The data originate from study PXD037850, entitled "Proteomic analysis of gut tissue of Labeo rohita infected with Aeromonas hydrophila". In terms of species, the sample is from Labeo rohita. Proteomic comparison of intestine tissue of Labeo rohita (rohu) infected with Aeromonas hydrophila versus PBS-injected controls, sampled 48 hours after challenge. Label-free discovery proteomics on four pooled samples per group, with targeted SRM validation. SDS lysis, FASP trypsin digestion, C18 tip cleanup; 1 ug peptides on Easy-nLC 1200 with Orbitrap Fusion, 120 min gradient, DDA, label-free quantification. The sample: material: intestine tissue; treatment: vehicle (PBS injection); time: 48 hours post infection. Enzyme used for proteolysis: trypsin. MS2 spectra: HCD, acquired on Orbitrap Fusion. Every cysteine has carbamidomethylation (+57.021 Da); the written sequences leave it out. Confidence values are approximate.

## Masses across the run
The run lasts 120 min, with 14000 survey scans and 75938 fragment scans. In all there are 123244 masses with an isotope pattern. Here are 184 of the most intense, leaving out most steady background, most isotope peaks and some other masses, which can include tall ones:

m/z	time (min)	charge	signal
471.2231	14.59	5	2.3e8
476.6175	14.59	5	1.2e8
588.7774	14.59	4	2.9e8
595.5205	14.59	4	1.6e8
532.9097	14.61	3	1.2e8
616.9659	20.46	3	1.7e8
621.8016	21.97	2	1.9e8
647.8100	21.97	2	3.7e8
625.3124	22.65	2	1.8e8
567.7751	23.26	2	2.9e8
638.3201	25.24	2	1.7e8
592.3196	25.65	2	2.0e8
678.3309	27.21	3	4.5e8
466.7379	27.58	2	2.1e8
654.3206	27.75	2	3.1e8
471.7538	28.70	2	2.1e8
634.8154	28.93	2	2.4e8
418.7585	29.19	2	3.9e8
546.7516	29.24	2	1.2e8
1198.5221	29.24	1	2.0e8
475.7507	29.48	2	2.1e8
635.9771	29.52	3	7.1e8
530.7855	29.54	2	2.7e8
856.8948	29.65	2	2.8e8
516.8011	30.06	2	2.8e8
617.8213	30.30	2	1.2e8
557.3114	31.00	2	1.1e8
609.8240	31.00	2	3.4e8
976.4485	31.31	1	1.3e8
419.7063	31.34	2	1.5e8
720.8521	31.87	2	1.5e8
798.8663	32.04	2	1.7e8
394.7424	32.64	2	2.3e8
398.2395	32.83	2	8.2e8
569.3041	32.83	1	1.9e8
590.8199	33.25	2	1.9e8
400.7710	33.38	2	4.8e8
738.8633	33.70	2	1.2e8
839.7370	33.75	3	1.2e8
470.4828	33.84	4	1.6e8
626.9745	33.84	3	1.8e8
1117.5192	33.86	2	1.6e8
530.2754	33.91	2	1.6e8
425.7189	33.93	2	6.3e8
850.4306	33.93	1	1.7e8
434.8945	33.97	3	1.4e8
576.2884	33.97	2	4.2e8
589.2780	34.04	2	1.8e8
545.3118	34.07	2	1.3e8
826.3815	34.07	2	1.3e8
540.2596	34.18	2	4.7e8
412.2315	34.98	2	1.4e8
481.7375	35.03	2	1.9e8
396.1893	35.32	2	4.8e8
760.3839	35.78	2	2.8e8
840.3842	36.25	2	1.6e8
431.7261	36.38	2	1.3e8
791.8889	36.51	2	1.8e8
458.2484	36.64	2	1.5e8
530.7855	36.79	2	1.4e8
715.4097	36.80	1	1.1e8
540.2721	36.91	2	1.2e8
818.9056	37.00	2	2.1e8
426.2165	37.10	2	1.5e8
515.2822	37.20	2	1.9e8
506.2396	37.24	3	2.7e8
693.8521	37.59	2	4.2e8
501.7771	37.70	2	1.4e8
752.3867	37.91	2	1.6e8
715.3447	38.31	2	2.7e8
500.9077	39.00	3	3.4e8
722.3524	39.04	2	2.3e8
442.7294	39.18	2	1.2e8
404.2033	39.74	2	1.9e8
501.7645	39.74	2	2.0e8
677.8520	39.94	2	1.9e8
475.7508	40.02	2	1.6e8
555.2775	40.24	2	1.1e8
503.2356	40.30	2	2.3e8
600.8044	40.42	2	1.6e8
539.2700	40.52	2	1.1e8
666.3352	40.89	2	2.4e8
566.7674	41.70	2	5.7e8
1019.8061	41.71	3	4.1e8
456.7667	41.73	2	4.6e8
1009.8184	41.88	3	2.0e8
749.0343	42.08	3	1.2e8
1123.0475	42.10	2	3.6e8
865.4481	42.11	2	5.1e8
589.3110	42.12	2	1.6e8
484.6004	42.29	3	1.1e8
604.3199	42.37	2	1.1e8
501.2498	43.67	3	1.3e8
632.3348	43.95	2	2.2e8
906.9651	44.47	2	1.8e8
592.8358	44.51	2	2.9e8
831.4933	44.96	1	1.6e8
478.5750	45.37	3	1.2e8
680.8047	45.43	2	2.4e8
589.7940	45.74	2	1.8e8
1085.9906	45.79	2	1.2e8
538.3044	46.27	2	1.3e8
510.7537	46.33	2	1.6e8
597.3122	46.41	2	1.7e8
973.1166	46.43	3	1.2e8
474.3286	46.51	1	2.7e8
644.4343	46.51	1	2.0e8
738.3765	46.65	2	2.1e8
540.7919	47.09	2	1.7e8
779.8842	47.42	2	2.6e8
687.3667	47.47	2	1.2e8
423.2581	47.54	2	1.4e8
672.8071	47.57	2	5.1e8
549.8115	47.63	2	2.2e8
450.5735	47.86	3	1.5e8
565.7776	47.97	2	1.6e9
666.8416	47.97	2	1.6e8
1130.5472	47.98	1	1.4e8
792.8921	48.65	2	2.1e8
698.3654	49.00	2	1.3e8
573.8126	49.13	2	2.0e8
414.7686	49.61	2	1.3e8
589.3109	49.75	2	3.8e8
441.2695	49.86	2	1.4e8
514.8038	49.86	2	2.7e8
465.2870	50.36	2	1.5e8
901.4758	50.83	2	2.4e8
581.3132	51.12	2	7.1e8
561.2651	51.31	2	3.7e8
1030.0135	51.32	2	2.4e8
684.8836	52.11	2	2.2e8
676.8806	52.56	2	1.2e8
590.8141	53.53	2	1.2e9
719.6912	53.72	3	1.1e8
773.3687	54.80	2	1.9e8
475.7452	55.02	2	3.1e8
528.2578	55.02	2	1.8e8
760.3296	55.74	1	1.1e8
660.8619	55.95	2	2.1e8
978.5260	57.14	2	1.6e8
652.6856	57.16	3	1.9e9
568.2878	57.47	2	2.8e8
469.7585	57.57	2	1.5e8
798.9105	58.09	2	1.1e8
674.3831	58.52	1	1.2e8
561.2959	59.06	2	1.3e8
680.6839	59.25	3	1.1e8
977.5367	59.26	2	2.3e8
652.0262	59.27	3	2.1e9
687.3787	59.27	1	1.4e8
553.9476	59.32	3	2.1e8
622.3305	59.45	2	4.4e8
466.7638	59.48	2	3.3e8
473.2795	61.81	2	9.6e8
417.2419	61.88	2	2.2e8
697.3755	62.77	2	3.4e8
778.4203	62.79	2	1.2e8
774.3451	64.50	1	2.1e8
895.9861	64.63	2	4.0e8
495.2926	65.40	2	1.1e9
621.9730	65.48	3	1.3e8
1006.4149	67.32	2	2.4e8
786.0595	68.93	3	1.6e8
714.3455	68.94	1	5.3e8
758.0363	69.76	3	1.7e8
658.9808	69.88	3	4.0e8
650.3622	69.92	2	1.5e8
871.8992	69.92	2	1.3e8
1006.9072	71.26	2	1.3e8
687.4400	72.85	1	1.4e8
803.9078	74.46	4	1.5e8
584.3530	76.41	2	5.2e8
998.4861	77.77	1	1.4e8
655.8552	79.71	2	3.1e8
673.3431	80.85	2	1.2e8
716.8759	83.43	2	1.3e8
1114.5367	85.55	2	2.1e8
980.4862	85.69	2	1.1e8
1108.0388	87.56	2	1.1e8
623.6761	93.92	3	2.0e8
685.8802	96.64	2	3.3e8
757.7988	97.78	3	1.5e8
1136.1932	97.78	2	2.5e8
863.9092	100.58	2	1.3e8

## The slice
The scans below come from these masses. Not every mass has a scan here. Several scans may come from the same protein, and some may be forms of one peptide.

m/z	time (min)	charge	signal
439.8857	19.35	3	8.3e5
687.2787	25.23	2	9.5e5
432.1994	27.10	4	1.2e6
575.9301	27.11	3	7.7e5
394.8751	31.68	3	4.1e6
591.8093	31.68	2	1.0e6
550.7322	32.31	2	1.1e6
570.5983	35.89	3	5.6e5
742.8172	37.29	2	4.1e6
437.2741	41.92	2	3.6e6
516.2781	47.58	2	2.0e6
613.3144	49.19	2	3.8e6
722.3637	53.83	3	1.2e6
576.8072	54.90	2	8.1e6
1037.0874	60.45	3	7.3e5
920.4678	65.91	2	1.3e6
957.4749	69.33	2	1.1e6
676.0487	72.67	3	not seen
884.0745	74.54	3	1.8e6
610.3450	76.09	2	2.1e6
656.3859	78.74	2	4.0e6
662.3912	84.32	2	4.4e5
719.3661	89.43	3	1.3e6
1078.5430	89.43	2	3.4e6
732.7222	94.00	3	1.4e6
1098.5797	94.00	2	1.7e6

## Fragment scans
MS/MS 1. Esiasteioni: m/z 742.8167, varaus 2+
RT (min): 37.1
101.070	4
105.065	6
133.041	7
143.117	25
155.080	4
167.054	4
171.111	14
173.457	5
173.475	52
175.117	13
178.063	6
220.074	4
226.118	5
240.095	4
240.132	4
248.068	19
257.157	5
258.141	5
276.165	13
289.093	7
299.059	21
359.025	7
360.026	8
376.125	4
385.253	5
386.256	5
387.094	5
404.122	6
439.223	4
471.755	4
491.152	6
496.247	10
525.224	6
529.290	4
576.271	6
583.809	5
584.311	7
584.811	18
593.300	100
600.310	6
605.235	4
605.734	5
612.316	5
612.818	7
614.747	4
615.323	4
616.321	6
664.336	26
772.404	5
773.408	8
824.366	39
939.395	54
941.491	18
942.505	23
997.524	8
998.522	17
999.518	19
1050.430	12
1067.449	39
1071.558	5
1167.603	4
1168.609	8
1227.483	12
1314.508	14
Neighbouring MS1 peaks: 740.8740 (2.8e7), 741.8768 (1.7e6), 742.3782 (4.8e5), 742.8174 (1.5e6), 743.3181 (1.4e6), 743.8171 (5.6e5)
Top hit: GLSCQDCAPGYTR
Probability correct: 0.99
From: Basement membrane-specific heparan sulfate proteoglycan core-like protein (ROHU_029862, A0A498LVR7)
Fragment matches: 175.117 y1 | 276.165 y2 | 439.223 y3 | 496.247 y4 | 593.300 y5 | 664.336 y6 | 824.366 y7 | 939.395 y8 | 1067.449 y9 | 1227.483 y10 | 1314.508 y11 | 171.111 b2 | 258.141 b3 | 576.271 y5-NH3 | 1050.430 y9-NH3 | 525.224 y9-H2O 2+ | 605.235 y10-H2O 2+ | 605.734 y10-NH3 2+ | 240.132 b3-H2O | 143.117 a2 | 155.080 internal PG | 220.074 internal SC-CO | 226.118 internal APG | 248.068 internal SC | 289.093 internal CQ | 376.125 internal SCQ | 404.122 internal CQD | 491.152 internal SCQD | 101.070 imm(Q) | 133.041 imm(C(cam))

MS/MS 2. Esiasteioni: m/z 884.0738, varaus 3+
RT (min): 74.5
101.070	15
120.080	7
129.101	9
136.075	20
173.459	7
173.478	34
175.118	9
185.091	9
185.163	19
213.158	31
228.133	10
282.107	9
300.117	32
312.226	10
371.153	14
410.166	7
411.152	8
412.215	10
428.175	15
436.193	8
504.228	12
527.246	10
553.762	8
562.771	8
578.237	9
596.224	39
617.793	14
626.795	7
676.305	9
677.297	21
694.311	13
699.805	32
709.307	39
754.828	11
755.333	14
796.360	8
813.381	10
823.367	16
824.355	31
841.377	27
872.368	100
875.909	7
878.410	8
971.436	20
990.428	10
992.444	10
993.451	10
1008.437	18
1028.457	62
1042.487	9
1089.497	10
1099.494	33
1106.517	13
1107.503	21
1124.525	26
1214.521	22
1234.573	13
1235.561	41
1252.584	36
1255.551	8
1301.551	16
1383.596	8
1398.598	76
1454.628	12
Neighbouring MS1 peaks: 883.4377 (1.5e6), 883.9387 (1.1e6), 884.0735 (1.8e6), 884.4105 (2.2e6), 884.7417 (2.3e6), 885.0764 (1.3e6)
Top hit: QGEELHFPSVQPSDAGVYICTCR
Probability correct: 0.99
From: Basement membrane-specific heparan sulfate proteoglycan core-like protein (ROHU_029862, A0A498LVR7)
Fragment matches: 175.118 y1 | 436.193 y3 | 596.224 y4 | 709.307 y5 | 872.368 y6 | 971.436 y7 | 1028.457 y8 | 1099.494 y9 | 1214.521 y10 | 1301.551 y11 | 1398.598 y12 | 699.805 y12 2+ | 694.311 b6 | 841.377 b7 | 1124.525 b10 | 562.771 b10 2+ | 1252.584 b11 | 626.795 b11 2+ | 428.175 y6-NH3 2+ | 754.828 y13-H2O 2+ | 676.305 b6-H2O | 823.367 b7-H2O | 824.355 b7-NH3 | 1008.437 b9-NH3 | 504.228 b9-H2O 2+ | 1106.517 b10-H2O | 1107.503 b10-NH3 | 553.762 b10-H2O 2+ | 1234.573 b11-H2O | 1235.561 b11-NH3 | 617.793 b11-H2O 2+ | 101.070 a1 | 813.381 a7 | 185.091 internal PS | 228.133 internal VQ | 282.107 internal PSD-H2O | 300.117 internal PSD | 371.153 internal PSDA | 412.215 internal PSVQ | 120.080 imm(F) | 136.075 imm(Y) | 755.333 y13-H2O 2+ iso1

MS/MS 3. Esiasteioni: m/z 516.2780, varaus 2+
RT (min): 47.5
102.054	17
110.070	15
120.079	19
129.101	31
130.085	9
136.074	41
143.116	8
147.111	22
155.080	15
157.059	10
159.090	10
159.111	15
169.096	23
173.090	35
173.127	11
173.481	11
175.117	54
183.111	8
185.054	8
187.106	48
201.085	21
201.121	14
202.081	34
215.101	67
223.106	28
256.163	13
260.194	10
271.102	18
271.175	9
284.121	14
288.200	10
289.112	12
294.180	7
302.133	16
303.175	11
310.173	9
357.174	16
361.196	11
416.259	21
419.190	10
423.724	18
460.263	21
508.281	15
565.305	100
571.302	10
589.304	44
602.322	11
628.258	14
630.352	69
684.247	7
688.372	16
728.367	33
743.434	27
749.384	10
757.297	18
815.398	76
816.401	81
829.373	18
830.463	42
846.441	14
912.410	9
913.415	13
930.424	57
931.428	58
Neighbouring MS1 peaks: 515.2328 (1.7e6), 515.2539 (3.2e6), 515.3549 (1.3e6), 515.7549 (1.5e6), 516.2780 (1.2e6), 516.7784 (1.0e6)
Top hit: SNSLDVLQR
Probability correct: 0.99
From: Basement membrane-specific heparan sulfate proteoglycan core-like protein (ROHU_029862, A0A498LVR7)
Fragment matches: 175.117 y1 | 303.175 y2 | 416.259 y3 | 630.352 y5 | 743.434 y6 | 830.463 y7 | 202.081 b2 | 289.112 b3 | 185.054 b2-NH3 | 271.102 b3-H2O
Probable second peptide in the scan: VDSYGGYLR [z=2] - 215.101 b2 | 288.200 y2 | 302.133 b3 | 508.281 y4 | 565.305 y5 | 728.367 y6 | 815.398 y7 | 930.424 y8

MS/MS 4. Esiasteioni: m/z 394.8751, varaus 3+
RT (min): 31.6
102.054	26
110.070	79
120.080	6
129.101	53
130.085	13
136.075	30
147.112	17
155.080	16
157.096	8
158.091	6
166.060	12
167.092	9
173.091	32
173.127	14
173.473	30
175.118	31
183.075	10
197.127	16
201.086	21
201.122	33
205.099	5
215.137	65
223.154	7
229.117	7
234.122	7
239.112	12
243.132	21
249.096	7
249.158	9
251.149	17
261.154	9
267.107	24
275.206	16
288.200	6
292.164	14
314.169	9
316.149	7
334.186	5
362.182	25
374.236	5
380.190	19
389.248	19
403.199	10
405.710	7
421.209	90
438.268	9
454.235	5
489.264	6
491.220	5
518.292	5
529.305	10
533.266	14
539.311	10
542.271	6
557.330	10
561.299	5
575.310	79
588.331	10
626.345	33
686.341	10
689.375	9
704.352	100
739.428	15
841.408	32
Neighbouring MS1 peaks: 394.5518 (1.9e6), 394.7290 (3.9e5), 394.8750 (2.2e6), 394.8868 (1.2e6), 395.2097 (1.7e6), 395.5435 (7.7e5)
Top hit: VEIHEGETLR
Probability correct: 0.99
From: Basement membrane-specific heparan sulfate proteoglycan core-like protein (ROHU_029862, A0A498LVR7)
Fragment matches: 175.118 y1 | 288.200 y2 | 389.248 y3 | 518.292 y4 | 575.310 y5 | 704.352 y6 | 841.408 y7 | 421.209 y7 2+ | 542.271 y9 2+ | 229.117 b2 | 158.091 y1-NH3 | 686.341 y6-H2O | 533.266 y9-H2O 2+ | 201.122 a2 | 197.127 internal TL-H2O | 215.137 internal TL | 223.154 internal IH-CO | 239.112 internal HE-CO | 249.096 internal HE-H2O | 251.149 internal IH | 267.107 internal HE | 362.182 internal EIH-H2O | 380.190 internal EIH | 102.054 imm(E) | 110.070 imm(H)
Probable second peptide in the scan: LEAEISTYKK [z=3] - 147.112 y1 | 243.132 b2 | 275.206 y2 | 314.169 b3 | 438.268 y3 | 539.311 y4 | 626.345 y5 | 739.428 y6

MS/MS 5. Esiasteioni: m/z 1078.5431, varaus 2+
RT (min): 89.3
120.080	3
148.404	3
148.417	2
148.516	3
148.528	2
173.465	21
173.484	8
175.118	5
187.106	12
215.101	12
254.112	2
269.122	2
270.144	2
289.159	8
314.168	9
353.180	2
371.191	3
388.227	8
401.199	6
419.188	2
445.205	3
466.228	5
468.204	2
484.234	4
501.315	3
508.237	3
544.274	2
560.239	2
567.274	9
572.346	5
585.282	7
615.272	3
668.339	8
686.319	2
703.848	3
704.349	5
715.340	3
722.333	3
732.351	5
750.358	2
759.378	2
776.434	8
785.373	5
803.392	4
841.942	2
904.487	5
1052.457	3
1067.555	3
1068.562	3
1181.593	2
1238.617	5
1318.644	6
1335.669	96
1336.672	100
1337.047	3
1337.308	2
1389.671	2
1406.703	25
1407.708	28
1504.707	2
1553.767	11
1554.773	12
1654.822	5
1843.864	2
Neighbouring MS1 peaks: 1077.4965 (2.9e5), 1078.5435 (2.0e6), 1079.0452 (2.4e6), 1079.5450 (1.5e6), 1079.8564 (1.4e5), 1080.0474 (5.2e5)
Top hit: DVVSTTFAPGNYQGFALVNR
Probability correct: 0.99
From: Basement membrane-specific heparan sulfate proteoglycan core-like protein (ROHU_029862, A0A498LVR7)
Fragment matches: 175.118 y1 | 289.159 y2 | 388.227 y3 | 501.315 y4 | 572.346 y5 | 776.434 y7 | 904.487 y8 | 1067.555 y9 | 1181.593 y10 | 1238.617 y11 | 1335.669 y12 | 668.339 y12 2+ | 1406.703 y13 | 1553.767 y14 | 1654.822 y15 | 215.101 b2 | 314.168 b3 | 401.199 b4 | 750.358 b7 | 1318.644 y12-NH3 | 1389.671 y13-NH3 | 484.234 b5-H2O | 585.282 b6-H2O | 732.351 b7-H2O | 803.392 b8-H2O | 187.106 a2 | 269.122 internal PGN | 560.239 internal PGNYQ | 120.080 imm(F) | 1068.562 y9 iso1 | 1336.672 y12 iso1 | 1407.708 y13 iso1 | 1554.773 y14 iso1

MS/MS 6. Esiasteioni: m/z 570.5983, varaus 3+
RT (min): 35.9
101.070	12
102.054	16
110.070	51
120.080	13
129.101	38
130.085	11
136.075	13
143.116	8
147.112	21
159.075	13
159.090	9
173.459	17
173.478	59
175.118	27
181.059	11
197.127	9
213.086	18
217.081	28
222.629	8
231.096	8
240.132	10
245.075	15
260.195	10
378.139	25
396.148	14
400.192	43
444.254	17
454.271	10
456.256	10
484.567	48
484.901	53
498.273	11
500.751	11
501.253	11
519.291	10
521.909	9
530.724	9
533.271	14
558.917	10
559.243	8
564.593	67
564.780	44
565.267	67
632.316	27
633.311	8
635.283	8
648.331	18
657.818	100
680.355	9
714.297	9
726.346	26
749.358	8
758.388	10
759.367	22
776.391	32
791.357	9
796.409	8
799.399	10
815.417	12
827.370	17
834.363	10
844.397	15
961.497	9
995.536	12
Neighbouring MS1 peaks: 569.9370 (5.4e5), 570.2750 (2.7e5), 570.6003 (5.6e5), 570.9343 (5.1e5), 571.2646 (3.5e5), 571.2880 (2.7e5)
Top hit: EEHWQRPDGMPATR
Probability correct: 0.99
From: Basement membrane-specific heparan sulfate proteoglycan core-like protein (ROHU_029862, A0A498LVR7)
Fragment matches: 175.118 y1 | 444.254 y4 | 222.629 y4 2+ | 632.316 y6 | 844.397 y8 | 500.751 y9 2+ | 564.780 y10 2+ | 657.818 y11 2+ | 726.346 y12 2+ | 484.567 y12 3+ | 396.148 b3 | 827.370 y8-NH3 | 378.139 b3-H2O | 559.243 b9-H2O 2+ | 102.054 a1 | 231.096 a2 | 564.593 precursor-H2O 3+ | 101.070 imm(Q) | 110.070 imm(H) | 159.090 imm(W) | 484.901 y12 3+ iso1 | 501.253 y9 2+ iso1

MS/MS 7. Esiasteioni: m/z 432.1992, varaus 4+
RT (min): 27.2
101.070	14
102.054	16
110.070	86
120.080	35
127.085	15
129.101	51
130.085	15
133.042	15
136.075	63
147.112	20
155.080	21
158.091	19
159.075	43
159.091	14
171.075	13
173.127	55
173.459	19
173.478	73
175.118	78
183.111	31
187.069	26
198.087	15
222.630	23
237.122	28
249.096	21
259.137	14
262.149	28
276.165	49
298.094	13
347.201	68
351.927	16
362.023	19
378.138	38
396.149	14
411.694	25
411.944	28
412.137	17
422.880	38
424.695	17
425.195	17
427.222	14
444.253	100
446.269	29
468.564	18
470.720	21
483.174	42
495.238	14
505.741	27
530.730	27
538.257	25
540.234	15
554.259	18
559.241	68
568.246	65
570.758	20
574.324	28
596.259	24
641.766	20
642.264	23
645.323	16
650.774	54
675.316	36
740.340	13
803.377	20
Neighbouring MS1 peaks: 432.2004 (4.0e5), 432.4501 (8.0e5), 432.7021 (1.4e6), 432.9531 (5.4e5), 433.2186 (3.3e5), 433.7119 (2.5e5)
Compared with scan 6, the neutral mass is about 15.99 Da heavier. Recurring here: that scan's b3, y1, y4 and y4 2+.
Top hit: EEHWQRPDGM(ox)PATR
Probability correct: 0.90
From: Basement membrane-specific heparan sulfate proteoglycan core-like protein (ROHU_029862, A0A498LVR7)
Fragment matches: 175.118 y1 | 276.165 y2 | 347.201 y3 | 444.253 y4 | 222.630 y4 2+ | 396.149 b3 | 568.246 b9 2+ | 641.766 b10 2+ | 158.091 y1-NH3 | 259.137 y2-NH3 | 427.222 y4-NH3 | 378.138 b3-H2O | 424.695 b6-H2O 2+ | 530.730 b8-H2O 2+ | 559.241 b9-H2O 2+ | 102.054 a1 | 101.070 imm(Q) | 110.070 imm(H) | 159.091 imm(W) | 425.195 b6-H2O 2+ iso1 | 642.264 b10 2+ iso1

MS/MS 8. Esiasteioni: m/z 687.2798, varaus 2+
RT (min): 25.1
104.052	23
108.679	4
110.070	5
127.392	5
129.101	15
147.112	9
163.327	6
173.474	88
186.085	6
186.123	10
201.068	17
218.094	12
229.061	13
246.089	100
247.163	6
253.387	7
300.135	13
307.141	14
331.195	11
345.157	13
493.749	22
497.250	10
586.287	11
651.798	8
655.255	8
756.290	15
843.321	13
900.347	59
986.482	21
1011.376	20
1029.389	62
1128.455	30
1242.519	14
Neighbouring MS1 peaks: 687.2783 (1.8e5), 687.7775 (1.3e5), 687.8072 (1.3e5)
Top hit: MNVEGSTCSTCK
Probability correct: 0.99
From: Basement membrane-specific heparan sulfate proteoglycan core-like protein (ROHU_029862, A0A498LVR7)
Fragment matches: 147.112 y1 | 307.141 y2 | 655.255 y5 | 756.290 y6 | 843.321 y7 | 900.347 y8 | 1029.389 y9 | 1128.455 y10 | 246.089 b2 | 345.157 b3 | 129.101 y1-H2O | 1011.376 y9-H2O | 229.061 b2-NH3 | 218.094 a2 | 104.052 imm(M)

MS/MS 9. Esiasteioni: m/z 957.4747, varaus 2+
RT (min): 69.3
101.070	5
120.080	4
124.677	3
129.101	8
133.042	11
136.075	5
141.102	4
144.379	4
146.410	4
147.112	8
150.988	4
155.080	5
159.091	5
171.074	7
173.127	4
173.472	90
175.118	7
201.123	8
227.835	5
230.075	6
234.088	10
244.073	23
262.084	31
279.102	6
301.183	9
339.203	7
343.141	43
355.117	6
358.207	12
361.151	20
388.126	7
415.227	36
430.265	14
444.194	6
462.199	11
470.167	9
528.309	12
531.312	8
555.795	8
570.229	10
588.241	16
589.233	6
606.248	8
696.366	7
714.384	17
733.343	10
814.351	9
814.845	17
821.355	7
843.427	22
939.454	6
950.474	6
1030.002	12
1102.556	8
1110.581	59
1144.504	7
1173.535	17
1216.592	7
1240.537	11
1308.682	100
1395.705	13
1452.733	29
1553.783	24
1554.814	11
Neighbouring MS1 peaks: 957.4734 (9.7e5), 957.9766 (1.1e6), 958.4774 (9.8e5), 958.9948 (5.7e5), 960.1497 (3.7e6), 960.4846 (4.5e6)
Top hit: CTVTGSPTPAVEWIGGPGK
Probability correct: 0.99
From: Basement membrane-specific heparan sulfate proteoglycan core-like protein (ROHU_029862, A0A498LVR7)
Fragment matches: 147.112 y1 | 301.183 y3 | 358.207 y4 | 415.227 y5 | 528.309 y6 | 714.384 y7 | 843.427 y8 | 1110.581 y11 | 555.795 y11 2+ | 1308.682 y13 | 1395.705 y14 | 1452.733 y15 | 1553.783 y16 | 262.084 b2 | 361.151 b3 | 462.199 b4 | 606.248 b6 | 129.101 y1-H2O | 244.073 b2-H2O | 343.141 b3-H2O | 444.194 b4-H2O | 588.241 b6-H2O | 133.042 a1 | 234.088 a2 | 155.080 internal GP | 173.127 internal TV-CO | 201.123 internal TV | 696.366 internal PAVEWI | 159.091 imm(W)

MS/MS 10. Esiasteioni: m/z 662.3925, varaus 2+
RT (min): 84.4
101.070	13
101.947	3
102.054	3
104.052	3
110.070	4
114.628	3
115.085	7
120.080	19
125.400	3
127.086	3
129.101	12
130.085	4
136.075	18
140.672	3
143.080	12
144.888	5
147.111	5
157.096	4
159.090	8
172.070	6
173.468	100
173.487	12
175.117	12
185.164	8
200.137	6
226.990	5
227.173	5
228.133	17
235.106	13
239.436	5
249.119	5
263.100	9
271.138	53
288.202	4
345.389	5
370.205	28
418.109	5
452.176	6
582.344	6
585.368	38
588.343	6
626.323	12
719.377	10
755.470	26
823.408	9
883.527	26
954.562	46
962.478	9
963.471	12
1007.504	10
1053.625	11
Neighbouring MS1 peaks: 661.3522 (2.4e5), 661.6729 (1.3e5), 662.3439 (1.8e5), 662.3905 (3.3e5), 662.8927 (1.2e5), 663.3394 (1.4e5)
Top hit: (carb)-VQVAQGIPVTLR
Probability correct: 0.90
From: Basement membrane-specific heparan sulfate proteoglycan core-like protein (ROHU_029862, A0A498LVR7)
Fragment matches: 175.117 y1 | 288.202 y2 | 585.368 y5 | 755.470 y7 | 883.527 y8 | 954.562 y9 | 1053.625 y10 | 143.080 b1 | 271.138 b2 | 370.205 b3 | 626.323 b6 | 582.344 y11-H2O 2+ | 115.085 a1 | 200.137 internal QV-CO | 228.133 internal QV | 101.070 imm(Q)

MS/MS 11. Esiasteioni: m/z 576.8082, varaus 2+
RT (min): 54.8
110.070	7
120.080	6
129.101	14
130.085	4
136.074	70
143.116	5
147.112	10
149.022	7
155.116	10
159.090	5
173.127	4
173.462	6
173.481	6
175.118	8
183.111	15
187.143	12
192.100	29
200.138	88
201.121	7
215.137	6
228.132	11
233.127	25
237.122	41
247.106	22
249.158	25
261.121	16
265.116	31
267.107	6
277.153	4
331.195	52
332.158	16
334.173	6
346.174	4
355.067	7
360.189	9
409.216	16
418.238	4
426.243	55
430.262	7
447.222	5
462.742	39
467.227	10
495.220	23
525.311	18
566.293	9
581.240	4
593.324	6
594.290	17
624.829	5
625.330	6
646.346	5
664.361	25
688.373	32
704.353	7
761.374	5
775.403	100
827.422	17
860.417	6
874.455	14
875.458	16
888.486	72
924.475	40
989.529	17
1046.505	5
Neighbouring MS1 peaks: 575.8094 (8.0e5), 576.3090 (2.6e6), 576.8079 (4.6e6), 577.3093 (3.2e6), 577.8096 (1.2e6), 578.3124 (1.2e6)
Top hit: YTISYVPGPR
Probability correct: 0.99
From: Basement membrane-specific heparan sulfate proteoglycan core-like protein (ROHU_029862, A0A498LVR7)
Fragment matches: 175.118 y1 | 426.243 y4 | 525.311 y5 | 688.373 y6 | 775.403 y7 | 888.486 y8 | 989.529 y9 | 265.116 b2 | 409.216 y4-NH3 | 247.106 b2-H2O | 360.189 b3-H2O | 447.222 b4-H2O | 237.122 a2 | 173.127 internal IS-CO | 183.111 internal IS-H2O | 187.143 internal TI-CO | 201.121 internal IS | 215.137 internal TI | 136.074 imm(Y)
Probable second peptide in the scan: NLPYAYVPSK [z=2] - 147.112 y1 | 228.132 b2 | 331.195 y3 | 430.262 y4 | 593.324 y5 | 664.361 y6 | 827.422 y7 | 924.475 y8

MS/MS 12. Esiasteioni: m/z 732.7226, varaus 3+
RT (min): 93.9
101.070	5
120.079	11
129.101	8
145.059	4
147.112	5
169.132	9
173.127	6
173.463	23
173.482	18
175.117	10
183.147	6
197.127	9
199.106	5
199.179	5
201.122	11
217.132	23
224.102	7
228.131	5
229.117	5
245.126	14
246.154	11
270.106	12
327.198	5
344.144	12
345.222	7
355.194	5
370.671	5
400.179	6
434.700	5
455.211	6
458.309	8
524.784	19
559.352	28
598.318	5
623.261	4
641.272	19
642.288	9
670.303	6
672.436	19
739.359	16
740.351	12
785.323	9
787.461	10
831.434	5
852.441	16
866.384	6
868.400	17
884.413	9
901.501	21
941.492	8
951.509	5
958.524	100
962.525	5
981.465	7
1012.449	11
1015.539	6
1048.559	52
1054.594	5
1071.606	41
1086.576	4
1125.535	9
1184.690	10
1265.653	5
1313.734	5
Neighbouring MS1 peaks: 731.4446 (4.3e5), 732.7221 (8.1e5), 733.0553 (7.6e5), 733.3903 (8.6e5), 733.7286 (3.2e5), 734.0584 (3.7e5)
Top hit: GSPIEDADVQIIGNDITLVAR
Probability correct: 0.99
From: Basement membrane-specific heparan sulfate proteoglycan core-like protein (ROHU_029862, A0A498LVR7)
Fragment matches: 175.117 y1 | 246.154 y2 | 345.222 y3 | 458.309 y4 | 559.352 y5 | 672.436 y6 | 787.461 y7 | 901.501 y8 | 958.524 y9 | 1071.606 y10 | 1184.690 y11 | 145.059 b2 | 355.194 b4 | 670.303 b7 | 785.323 b8 | 1012.449 b10 | 1125.535 b11 | 941.492 y9-NH3 | 224.102 b3-H2O | 866.384 b9-H2O | 327.198 a4 | 201.122 internal DI-CO | 228.131 internal VQ | 229.117 internal DI | 400.179 internal IGND | 455.211 internal PIED | 641.272 internal PIEDAD | 101.070 imm(Q)

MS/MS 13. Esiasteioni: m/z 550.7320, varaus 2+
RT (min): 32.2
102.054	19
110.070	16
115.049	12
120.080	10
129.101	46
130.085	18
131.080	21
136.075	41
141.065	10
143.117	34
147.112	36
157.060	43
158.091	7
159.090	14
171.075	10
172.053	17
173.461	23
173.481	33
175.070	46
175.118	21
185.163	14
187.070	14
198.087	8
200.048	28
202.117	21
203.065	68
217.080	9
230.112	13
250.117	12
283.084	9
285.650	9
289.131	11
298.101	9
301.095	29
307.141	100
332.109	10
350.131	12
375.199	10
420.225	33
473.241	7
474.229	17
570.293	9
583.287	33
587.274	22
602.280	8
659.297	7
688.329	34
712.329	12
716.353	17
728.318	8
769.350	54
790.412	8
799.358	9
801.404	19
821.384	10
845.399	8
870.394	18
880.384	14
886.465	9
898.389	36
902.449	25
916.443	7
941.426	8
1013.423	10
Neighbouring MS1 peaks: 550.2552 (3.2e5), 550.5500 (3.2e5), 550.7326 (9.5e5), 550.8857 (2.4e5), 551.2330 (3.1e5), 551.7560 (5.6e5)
Top hit: SDEGEYICK
Probability correct: 0.99
From: Basement membrane-specific heparan sulfate proteoglycan core-like protein (ROHU_029862, A0A498LVR7)
Fragment matches: 147.112 y1 | 307.141 y2 | 420.225 y3 | 583.287 y4 | 712.329 y5 | 769.350 y6 | 898.389 y7 | 1013.423 y8 | 203.065 b2 | 332.109 b3 | 129.101 y1-H2O | 130.085 y1-NH3 | 289.131 y2-H2O | 880.384 y7-H2O | 175.070 a2 | 350.131 internal GEY | 102.054 imm(E) | 136.075 imm(Y)

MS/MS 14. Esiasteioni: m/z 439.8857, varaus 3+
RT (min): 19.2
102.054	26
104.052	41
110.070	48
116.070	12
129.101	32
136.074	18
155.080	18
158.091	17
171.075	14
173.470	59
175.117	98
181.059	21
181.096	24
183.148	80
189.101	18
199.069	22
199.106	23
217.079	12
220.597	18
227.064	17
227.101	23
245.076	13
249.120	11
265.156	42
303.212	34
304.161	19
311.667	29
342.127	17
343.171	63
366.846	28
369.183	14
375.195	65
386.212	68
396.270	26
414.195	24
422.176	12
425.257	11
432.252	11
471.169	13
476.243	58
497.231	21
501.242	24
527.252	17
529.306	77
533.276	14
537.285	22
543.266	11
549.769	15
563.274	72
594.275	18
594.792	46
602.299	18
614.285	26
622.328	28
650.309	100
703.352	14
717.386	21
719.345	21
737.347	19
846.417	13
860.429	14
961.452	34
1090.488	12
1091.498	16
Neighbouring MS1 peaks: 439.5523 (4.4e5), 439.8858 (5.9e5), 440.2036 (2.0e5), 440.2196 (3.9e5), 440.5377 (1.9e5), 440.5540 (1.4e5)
Top hit: EDGRPISSTAER
Probability correct: 0.99
From: Basement membrane-specific heparan sulfate proteoglycan core-like protein (ROHU_029862, A0A498LVR7)
Fragment matches: 175.117 y1 | 304.161 y2 | 375.195 y3 | 476.243 y4 | 563.274 y5 | 650.309 y6 | 537.285 y10 2+ | 594.792 y11 2+ | 245.076 b2 | 158.091 y1-NH3 | 227.064 b2-H2O | 220.597 b4-H2O 2+ | 737.347 b7-H2O | 369.183 b7-H2O 2+ | 102.054 a1 | 217.079 a2

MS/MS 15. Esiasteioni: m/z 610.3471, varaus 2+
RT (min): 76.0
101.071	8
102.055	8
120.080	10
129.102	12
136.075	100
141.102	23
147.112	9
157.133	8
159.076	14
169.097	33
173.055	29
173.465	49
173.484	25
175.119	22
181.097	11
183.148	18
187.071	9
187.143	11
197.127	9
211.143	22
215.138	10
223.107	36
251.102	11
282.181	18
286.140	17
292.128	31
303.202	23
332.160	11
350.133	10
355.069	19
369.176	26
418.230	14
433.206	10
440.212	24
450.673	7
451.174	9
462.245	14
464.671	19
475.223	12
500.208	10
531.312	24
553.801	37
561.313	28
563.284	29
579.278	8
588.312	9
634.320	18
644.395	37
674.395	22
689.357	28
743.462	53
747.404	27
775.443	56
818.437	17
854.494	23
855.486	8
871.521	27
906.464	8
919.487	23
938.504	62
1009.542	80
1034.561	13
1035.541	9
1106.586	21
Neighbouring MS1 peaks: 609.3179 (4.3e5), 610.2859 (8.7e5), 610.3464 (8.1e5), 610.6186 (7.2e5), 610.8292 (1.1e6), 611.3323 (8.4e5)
Top hit: LPAYTLVWTR
Probability correct: 0.99
From: Basement membrane-specific heparan sulfate proteoglycan core-like protein (ROHU_029862, A0A498LVR7)
Fragment matches: 175.119 y1 | 462.245 y3 | 561.313 y4 | 674.395 y5 | 775.443 y6 | 938.504 y7 | 1009.542 y8 | 1106.586 y9 | 553.801 y9 2+ | 211.143 b2 | 282.181 b3 | 183.148 a2 | 332.160 internal PAY | 433.206 internal PAYT | 136.075 imm(Y)

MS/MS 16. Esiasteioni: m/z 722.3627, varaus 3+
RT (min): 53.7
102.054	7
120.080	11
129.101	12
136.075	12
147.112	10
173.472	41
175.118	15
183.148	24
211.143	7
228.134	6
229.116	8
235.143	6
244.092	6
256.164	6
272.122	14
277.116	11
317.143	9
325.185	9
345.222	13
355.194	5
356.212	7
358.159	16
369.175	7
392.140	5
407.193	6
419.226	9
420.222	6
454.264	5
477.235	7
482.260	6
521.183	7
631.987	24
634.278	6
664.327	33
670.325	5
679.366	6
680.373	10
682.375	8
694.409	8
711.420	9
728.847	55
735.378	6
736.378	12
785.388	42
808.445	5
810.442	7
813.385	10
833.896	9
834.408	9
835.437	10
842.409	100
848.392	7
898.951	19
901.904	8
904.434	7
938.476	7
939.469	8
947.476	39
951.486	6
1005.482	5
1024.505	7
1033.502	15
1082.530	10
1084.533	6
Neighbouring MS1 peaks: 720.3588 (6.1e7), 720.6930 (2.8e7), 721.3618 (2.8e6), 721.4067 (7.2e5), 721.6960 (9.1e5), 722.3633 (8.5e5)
Top hit: VGDPINLECQAAGEPRPSVR
Probability correct: 0.90
From: Basement membrane-specific heparan sulfate proteoglycan core-like protein (ROHU_029862, A0A498LVR7)
Fragment matches: 175.118 y1 | 711.420 y6 | 356.212 y6 2+ | 664.327 y12 2+ | 728.847 y13 2+ | 785.388 y14 2+ | 842.409 y15 2+ | 898.951 y16 2+ | 947.476 y17 2+ | 631.987 y17 3+ | 670.325 y18 3+ | 1033.502 y19 2+ | 272.122 b3 | 369.175 b4 | 482.260 b5 | 951.486 y9-NH3 | 833.896 y15-NH3 2+ | 938.476 y17-H2O 2+ | 1024.505 y19-H2O 2+ | 129.101 a2 | 454.264 a5 | 183.148 internal PI-CO | 211.143 internal PI | 228.134 internal IN | 325.185 internal PIN | 102.054 imm(E)

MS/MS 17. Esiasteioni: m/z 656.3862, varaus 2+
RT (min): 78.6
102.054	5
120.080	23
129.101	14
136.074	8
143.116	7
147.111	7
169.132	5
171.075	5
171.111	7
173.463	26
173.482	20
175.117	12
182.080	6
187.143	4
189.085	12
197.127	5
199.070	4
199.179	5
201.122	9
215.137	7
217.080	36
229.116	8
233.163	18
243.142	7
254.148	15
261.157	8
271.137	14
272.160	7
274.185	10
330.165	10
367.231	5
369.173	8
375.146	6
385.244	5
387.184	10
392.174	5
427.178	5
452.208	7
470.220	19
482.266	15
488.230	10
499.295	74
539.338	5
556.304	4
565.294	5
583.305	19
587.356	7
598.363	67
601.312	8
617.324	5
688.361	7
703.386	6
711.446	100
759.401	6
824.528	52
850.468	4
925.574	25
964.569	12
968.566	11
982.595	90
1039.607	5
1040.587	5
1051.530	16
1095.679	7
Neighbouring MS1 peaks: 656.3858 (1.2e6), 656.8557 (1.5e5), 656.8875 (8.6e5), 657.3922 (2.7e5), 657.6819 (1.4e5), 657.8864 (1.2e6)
Top hit: TDIGTLIVPNIR
Probability correct: 0.99
From: Basement membrane-specific heparan sulfate proteoglycan core-like protein (ROHU_029862, A0A498LVR7)
Fragment matches: 175.117 y1 | 499.295 y4 | 598.363 y5 | 711.446 y6 | 824.528 y7 | 925.574 y8 | 982.595 y9 | 1095.679 y10 | 217.080 b2 | 330.165 b3 | 387.184 b4 | 488.230 b5 | 601.312 b6 | 482.266 y4-NH3 | 539.338 y10-H2O 2+ | 199.070 b2-H2O | 369.173 b4-H2O | 470.220 b5-H2O | 583.305 b6-H2O | 189.085 a2 | 143.116 internal IG-CO | 169.132 internal VP-CO | 171.111 internal IG | 187.143 internal TL-CO | 197.127 internal VP | 201.122 internal DI-CO | 215.137 internal TL | 229.116 internal DI | 254.148 internal IGT-H2O | 272.160 internal IGT | 385.244 internal IGTL

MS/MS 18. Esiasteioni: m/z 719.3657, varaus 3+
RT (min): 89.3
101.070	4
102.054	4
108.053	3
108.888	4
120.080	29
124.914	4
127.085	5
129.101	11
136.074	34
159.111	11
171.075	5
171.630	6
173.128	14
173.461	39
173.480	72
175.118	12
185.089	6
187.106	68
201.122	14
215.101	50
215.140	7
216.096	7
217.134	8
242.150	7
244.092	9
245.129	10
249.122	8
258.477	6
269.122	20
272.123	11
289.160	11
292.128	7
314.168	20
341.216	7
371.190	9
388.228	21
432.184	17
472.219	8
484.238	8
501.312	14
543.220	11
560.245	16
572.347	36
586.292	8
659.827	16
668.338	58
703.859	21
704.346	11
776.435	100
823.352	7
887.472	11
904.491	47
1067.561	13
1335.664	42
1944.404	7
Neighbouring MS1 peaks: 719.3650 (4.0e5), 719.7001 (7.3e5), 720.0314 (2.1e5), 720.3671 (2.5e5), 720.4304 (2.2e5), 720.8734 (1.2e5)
Same neutral mass as scan 5, at another charge and at about the same time. The peaks in common include that scan's y3, y4, y5, y7, y8, y9, y12 and y12 2+.
Top hit: DVVSTTFAPGNYQGFALVNR
Probability correct: 0.99
From: Basement membrane-specific heparan sulfate proteoglycan core-like protein (ROHU_029862, A0A498LVR7)
Fragment matches: 175.118 y1 | 289.160 y2 | 388.228 y3 | 501.312 y4 | 572.347 y5 | 776.435 y7 | 904.491 y8 | 1067.561 y9 | 1335.664 y12 | 668.338 y12 2+ | 703.859 y13 2+ | 215.101 b2 | 314.168 b3 | 887.472 y8-NH3 | 659.827 y12-NH3 2+ | 484.238 b5-H2O | 187.106 a2 | 249.122 internal TF | 269.122 internal PGN | 292.128 internal YQ | 432.184 internal PGNY | 560.245 internal PGNYQ | 101.070 imm(Q) | 120.080 imm(F) | 136.074 imm(Y)

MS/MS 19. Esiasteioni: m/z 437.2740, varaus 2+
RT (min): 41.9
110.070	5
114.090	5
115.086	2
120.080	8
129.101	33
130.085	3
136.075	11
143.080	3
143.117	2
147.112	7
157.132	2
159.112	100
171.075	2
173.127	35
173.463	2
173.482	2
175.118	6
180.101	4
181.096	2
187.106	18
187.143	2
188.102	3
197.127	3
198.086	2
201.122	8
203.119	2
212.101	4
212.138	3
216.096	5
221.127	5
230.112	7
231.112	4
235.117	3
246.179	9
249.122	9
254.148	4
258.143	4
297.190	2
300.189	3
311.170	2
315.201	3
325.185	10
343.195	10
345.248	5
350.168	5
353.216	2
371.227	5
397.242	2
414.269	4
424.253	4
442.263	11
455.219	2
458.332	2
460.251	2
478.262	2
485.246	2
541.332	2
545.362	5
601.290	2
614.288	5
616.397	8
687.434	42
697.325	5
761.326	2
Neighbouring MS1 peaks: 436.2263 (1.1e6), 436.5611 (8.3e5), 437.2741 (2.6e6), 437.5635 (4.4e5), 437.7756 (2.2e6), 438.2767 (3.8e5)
Top hit: SVAASLVVK
Probability correct: 0.99
From: Basement membrane-specific heparan sulfate proteoglycan core-like protein (ROHU_029862, A0A498LVR7)
Fragment matches: 147.112 y1 | 246.179 y2 | 345.248 y3 | 458.332 y4 | 545.362 y5 | 616.397 y6 | 687.434 y7 | 187.106 b2 | 258.143 b3 | 129.101 y1-H2O | 130.085 y1-NH3 | 300.189 y6-NH3 2+ | 311.170 b4-H2O | 159.112 a2 | 115.086 internal AA-CO | 143.080 internal AA | 173.127 internal SL-CO | 201.122 internal SL | 212.101 internal AAS-H2O | 230.112 internal AAS | 343.195 internal AASL | 371.227 internal ASLV

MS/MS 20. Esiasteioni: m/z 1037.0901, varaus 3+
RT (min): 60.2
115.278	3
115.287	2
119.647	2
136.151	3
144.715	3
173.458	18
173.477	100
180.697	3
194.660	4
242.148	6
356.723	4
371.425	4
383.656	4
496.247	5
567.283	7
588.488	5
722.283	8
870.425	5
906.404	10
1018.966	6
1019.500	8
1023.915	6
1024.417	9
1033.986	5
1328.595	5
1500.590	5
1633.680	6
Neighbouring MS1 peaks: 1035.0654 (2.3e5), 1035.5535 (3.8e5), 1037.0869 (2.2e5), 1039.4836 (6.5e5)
Top hit: ALEVEECACPQGYTGPSCQECDAGYTR as its M+1 isotope
Probability correct: 0.60
Close rivals: another sequence or form (prob. 0.40)
From: Basement membrane-specific heparan sulfate proteoglycan core-like protein (ROHU_029862, A0A498LVR7), if the peptide is right
Fragment matches: 496.247 y4 | 567.283 y5 | 722.283 y12 2+ | 1500.590 y13 | 1023.915 y18 2+ | 1024.417 y18 2+ iso1

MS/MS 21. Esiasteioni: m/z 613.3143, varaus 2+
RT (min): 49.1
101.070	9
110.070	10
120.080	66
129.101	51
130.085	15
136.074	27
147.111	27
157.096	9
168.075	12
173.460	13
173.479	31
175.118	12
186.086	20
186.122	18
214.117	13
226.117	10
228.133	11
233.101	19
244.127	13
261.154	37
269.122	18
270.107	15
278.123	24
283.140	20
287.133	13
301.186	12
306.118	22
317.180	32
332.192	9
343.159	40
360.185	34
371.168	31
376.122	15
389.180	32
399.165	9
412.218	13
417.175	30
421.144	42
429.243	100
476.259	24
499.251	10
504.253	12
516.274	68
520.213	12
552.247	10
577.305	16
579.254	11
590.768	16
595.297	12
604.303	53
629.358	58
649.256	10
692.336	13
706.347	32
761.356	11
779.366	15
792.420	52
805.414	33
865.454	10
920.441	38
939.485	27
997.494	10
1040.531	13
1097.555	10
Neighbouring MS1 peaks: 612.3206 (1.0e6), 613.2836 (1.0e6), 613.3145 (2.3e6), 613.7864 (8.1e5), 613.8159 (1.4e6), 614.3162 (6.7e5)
Top hit: QGTFYLSPANK
Probability correct: 0.99
From: Basement membrane-specific heparan sulfate proteoglycan core-like protein (ROHU_029862, A0A498LVR7)
Fragment matches: 147.111 y1 | 261.154 y2 | 332.192 y3 | 429.243 y4 | 516.274 y5 | 629.358 y6 | 792.420 y7 | 939.485 y8 | 1040.531 y9 | 1097.555 y10 | 186.086 b2 | 287.133 b3 | 129.101 y1-H2O | 130.085 y1-NH3 | 244.127 y2-NH3 | 412.218 y4-NH3 | 499.251 y5-NH3 | 168.075 b2-H2O | 269.122 b3-H2O | 270.107 b3-NH3 | 417.175 b4-NH3 | 579.254 b5-H2O | 692.336 b6-H2O | 779.366 b7-H2O | 101.070 a1 | 604.303 precursor-H2O 2+ | 283.140 internal PAN | 120.080 imm(F) | 136.074 imm(Y)

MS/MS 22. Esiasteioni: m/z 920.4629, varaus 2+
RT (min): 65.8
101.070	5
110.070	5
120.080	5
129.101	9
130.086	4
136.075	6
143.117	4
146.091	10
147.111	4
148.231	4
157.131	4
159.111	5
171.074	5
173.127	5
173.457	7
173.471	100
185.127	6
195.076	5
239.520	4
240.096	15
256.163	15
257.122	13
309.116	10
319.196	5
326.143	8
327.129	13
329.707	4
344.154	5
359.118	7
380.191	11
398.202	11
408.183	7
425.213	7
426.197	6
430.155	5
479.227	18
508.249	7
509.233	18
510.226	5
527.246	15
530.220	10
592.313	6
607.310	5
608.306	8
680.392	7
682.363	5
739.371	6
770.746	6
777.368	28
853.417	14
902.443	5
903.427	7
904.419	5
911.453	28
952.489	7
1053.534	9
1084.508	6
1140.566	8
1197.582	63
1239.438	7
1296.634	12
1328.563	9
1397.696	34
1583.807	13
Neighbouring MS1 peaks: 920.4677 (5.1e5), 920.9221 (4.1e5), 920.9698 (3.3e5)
Top hit: QQSVTVGSTVNFICTAK
Probability correct: 0.90
From: Basement membrane-specific heparan sulfate proteoglycan core-like protein (ROHU_029862, A0A498LVR7)
Fragment matches: 147.111 y1 | 319.196 y3 | 479.227 y4 | 592.313 y5 | 739.371 y6 | 853.417 y7 | 952.489 y8 | 1053.534 y9 | 1140.566 y10 | 1197.582 y11 | 1296.634 y12 | 1397.696 y13 | 1583.807 y15 | 257.122 b2 | 344.154 b3 | 129.101 y1-H2O | 130.086 y1-NH3 | 240.096 b2-NH3 | 326.143 b3-H2O | 327.129 b3-NH3 | 425.213 b4-H2O | 426.197 b4-NH3 | 527.246 b5-NH3 | 1084.508 b11-NH3 | 101.070 a1 | 911.453 precursor-H2O 2+ | 120.080 imm(F)

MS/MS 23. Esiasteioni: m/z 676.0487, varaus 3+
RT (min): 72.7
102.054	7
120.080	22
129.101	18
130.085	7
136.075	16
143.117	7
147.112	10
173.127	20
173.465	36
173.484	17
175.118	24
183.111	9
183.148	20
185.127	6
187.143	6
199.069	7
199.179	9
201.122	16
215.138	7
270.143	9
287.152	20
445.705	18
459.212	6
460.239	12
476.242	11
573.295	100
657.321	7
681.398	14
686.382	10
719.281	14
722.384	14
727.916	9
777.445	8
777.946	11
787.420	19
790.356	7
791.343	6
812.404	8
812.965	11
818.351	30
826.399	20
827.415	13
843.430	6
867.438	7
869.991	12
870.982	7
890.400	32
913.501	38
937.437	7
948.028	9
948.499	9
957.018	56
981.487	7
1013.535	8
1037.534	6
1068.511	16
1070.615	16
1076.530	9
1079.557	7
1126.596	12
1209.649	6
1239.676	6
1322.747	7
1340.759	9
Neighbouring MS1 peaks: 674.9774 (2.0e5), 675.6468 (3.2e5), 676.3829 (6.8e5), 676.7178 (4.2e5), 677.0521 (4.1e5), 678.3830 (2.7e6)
Top hit: ISSNAVIRN(deam)GLLTIPSVDR
Probability correct: 0.98
From: Basement membrane-specific heparan sulfate proteoglycan core-like protein (ROHU_029862, A0A498LVR7)
Fragment matches: 175.118 y1 | 476.242 y4 | 573.295 y5 | 287.152 y5 2+ | 686.382 y6 | 787.420 y7 | 1070.615 y10 | 727.916 y13 2+ | 777.445 y14 2+ | 812.965 y15 2+ | 869.991 y16 2+ | 913.501 y17 2+ | 957.018 y18 2+ | 201.122 b2 | 1013.535 b10 | 1126.596 b11 | 1340.759 b13 | 459.212 y4-NH3 | 948.028 y18-H2O 2+ | 948.499 y18-NH3 2+ | 183.111 b2-H2O | 270.143 b3-H2O | 1322.747 b13-H2O | 173.127 a2 | 187.143 internal LT-CO | 215.138 internal LT | 777.946 y14 2+ iso1

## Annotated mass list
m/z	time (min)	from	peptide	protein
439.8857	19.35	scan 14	EDGRPISSTAER	Basement membrane-specific heparan sulfate proteoglycan core-like protein (A0A498LVR7)
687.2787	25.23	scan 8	MNVEGSTCSTCK	Basement membrane-specific heparan sulfate proteoglycan core-like protein (A0A498LVR7)
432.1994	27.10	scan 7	EEHWQRPDGM(ox)PATR	Basement membrane-specific heparan sulfate proteoglycan core-like protein (A0A498LVR7)
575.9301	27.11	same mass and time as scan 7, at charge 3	EEHWQRPDGM(ox)PATR	Basement membrane-specific heparan sulfate proteoglycan core-like protein (A0A498LVR7)
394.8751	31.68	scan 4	VEIHEGETLR	Basement membrane-specific heparan sulfate proteoglycan core-like protein (A0A498LVR7)
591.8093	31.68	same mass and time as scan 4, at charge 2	VEIHEGETLR	Basement membrane-specific heparan sulfate proteoglycan core-like protein (A0A498LVR7)
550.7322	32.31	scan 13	SDEGEYICK	Basement membrane-specific heparan sulfate proteoglycan core-like protein (A0A498LVR7)
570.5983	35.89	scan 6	EEHWQRPDGMPATR	Basement membrane-specific heparan sulfate proteoglycan core-like protein (A0A498LVR7)
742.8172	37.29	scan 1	GLSCQDCAPGYTR	Basement membrane-specific heparan sulfate proteoglycan core-like protein (A0A498LVR7)
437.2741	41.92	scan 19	SVAASLVVK	Basement membrane-specific heparan sulfate proteoglycan core-like protein (A0A498LVR7)
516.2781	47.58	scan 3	SNSLDVLQR	Basement membrane-specific heparan sulfate proteoglycan core-like protein (A0A498LVR7)
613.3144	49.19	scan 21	QGTFYLSPANK	Basement membrane-specific heparan sulfate proteoglycan core-like protein (A0A498LVR7)
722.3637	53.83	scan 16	VGDPINLECQAAGEPRPSVR	Basement membrane-specific heparan sulfate proteoglycan core-like protein (A0A498LVR7)
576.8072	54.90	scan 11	YTISYVPGPR	Basement membrane-specific heparan sulfate proteoglycan core-like protein (A0A498LVR7)
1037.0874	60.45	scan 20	ALEVEECACPQGYTGPSCQECDAGYTR as its M+1 isotope (uncertain)	Basement membrane-specific heparan sulfate proteoglycan core-like protein (A0A498LVR7), if the peptide is right
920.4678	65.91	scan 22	QQSVTVGSTVNFICTAK	Basement membrane-specific heparan sulfate proteoglycan core-like protein (A0A498LVR7)
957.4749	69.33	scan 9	CTVTGSPTPAVEWIGGPGK	Basement membrane-specific heparan sulfate proteoglycan core-like protein (A0A498LVR7)
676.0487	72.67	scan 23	ISSNAVIRN(deam)GLLTIPSVDR	Basement membrane-specific heparan sulfate proteoglycan core-like protein (A0A498LVR7)
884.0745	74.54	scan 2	QGEELHFPSVQPSDAGVYICTCR	Basement membrane-specific heparan sulfate proteoglycan core-like protein (A0A498LVR7)
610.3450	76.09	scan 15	LPAYTLVWTR	Basement membrane-specific heparan sulfate proteoglycan core-like protein (A0A498LVR7)
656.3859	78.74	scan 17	TDIGTLIVPNIR	Basement membrane-specific heparan sulfate proteoglycan core-like protein (A0A498LVR7)
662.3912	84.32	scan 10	(carb)-VQVAQGIPVTLR	Basement membrane-specific heparan sulfate proteoglycan core-like protein (A0A498LVR7)
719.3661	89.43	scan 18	DVVSTTFAPGNYQGFALVNR	Basement membrane-specific heparan sulfate proteoglycan core-like protein (A0A498LVR7)
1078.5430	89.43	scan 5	DVVSTTFAPGNYQGFALVNR	Basement membrane-specific heparan sulfate proteoglycan core-like protein (A0A498LVR7)
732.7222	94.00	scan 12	GSPIEDADVQIIGNDITLVAR	Basement membrane-specific heparan sulfate proteoglycan core-like protein (A0A498LVR7)
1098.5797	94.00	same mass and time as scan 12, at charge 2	GSPIEDADVQIIGNDITLVAR	Basement membrane-specific heparan sulfate proteoglycan core-like protein (A0A498LVR7)

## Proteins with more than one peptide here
- Scans 1, 2, 3, 4, 5, 6, 7, 8, 9, 10, 11, 12, 13, 14, 15, 16, 17, 18, 19, 21, 22 and 23: 20 peptides of Basement membrane-specific heparan sulfate proteoglycan core-like protein (ROHU_029862, A0A498LVR7). These scans cover residues 1183-1205, 1228-1247, 1331-1361, 1382-1395, 1455-1467, 1586-1594, 1600-1611, 1627-1638, 1641-1663, 1694-1710, 1713-1722, 1798-1816, 1818-1845, 1880-1889, 1926-1934, 1946-1957 and 2141-2160 of its 4480 residues. Scan 20 may belong here too.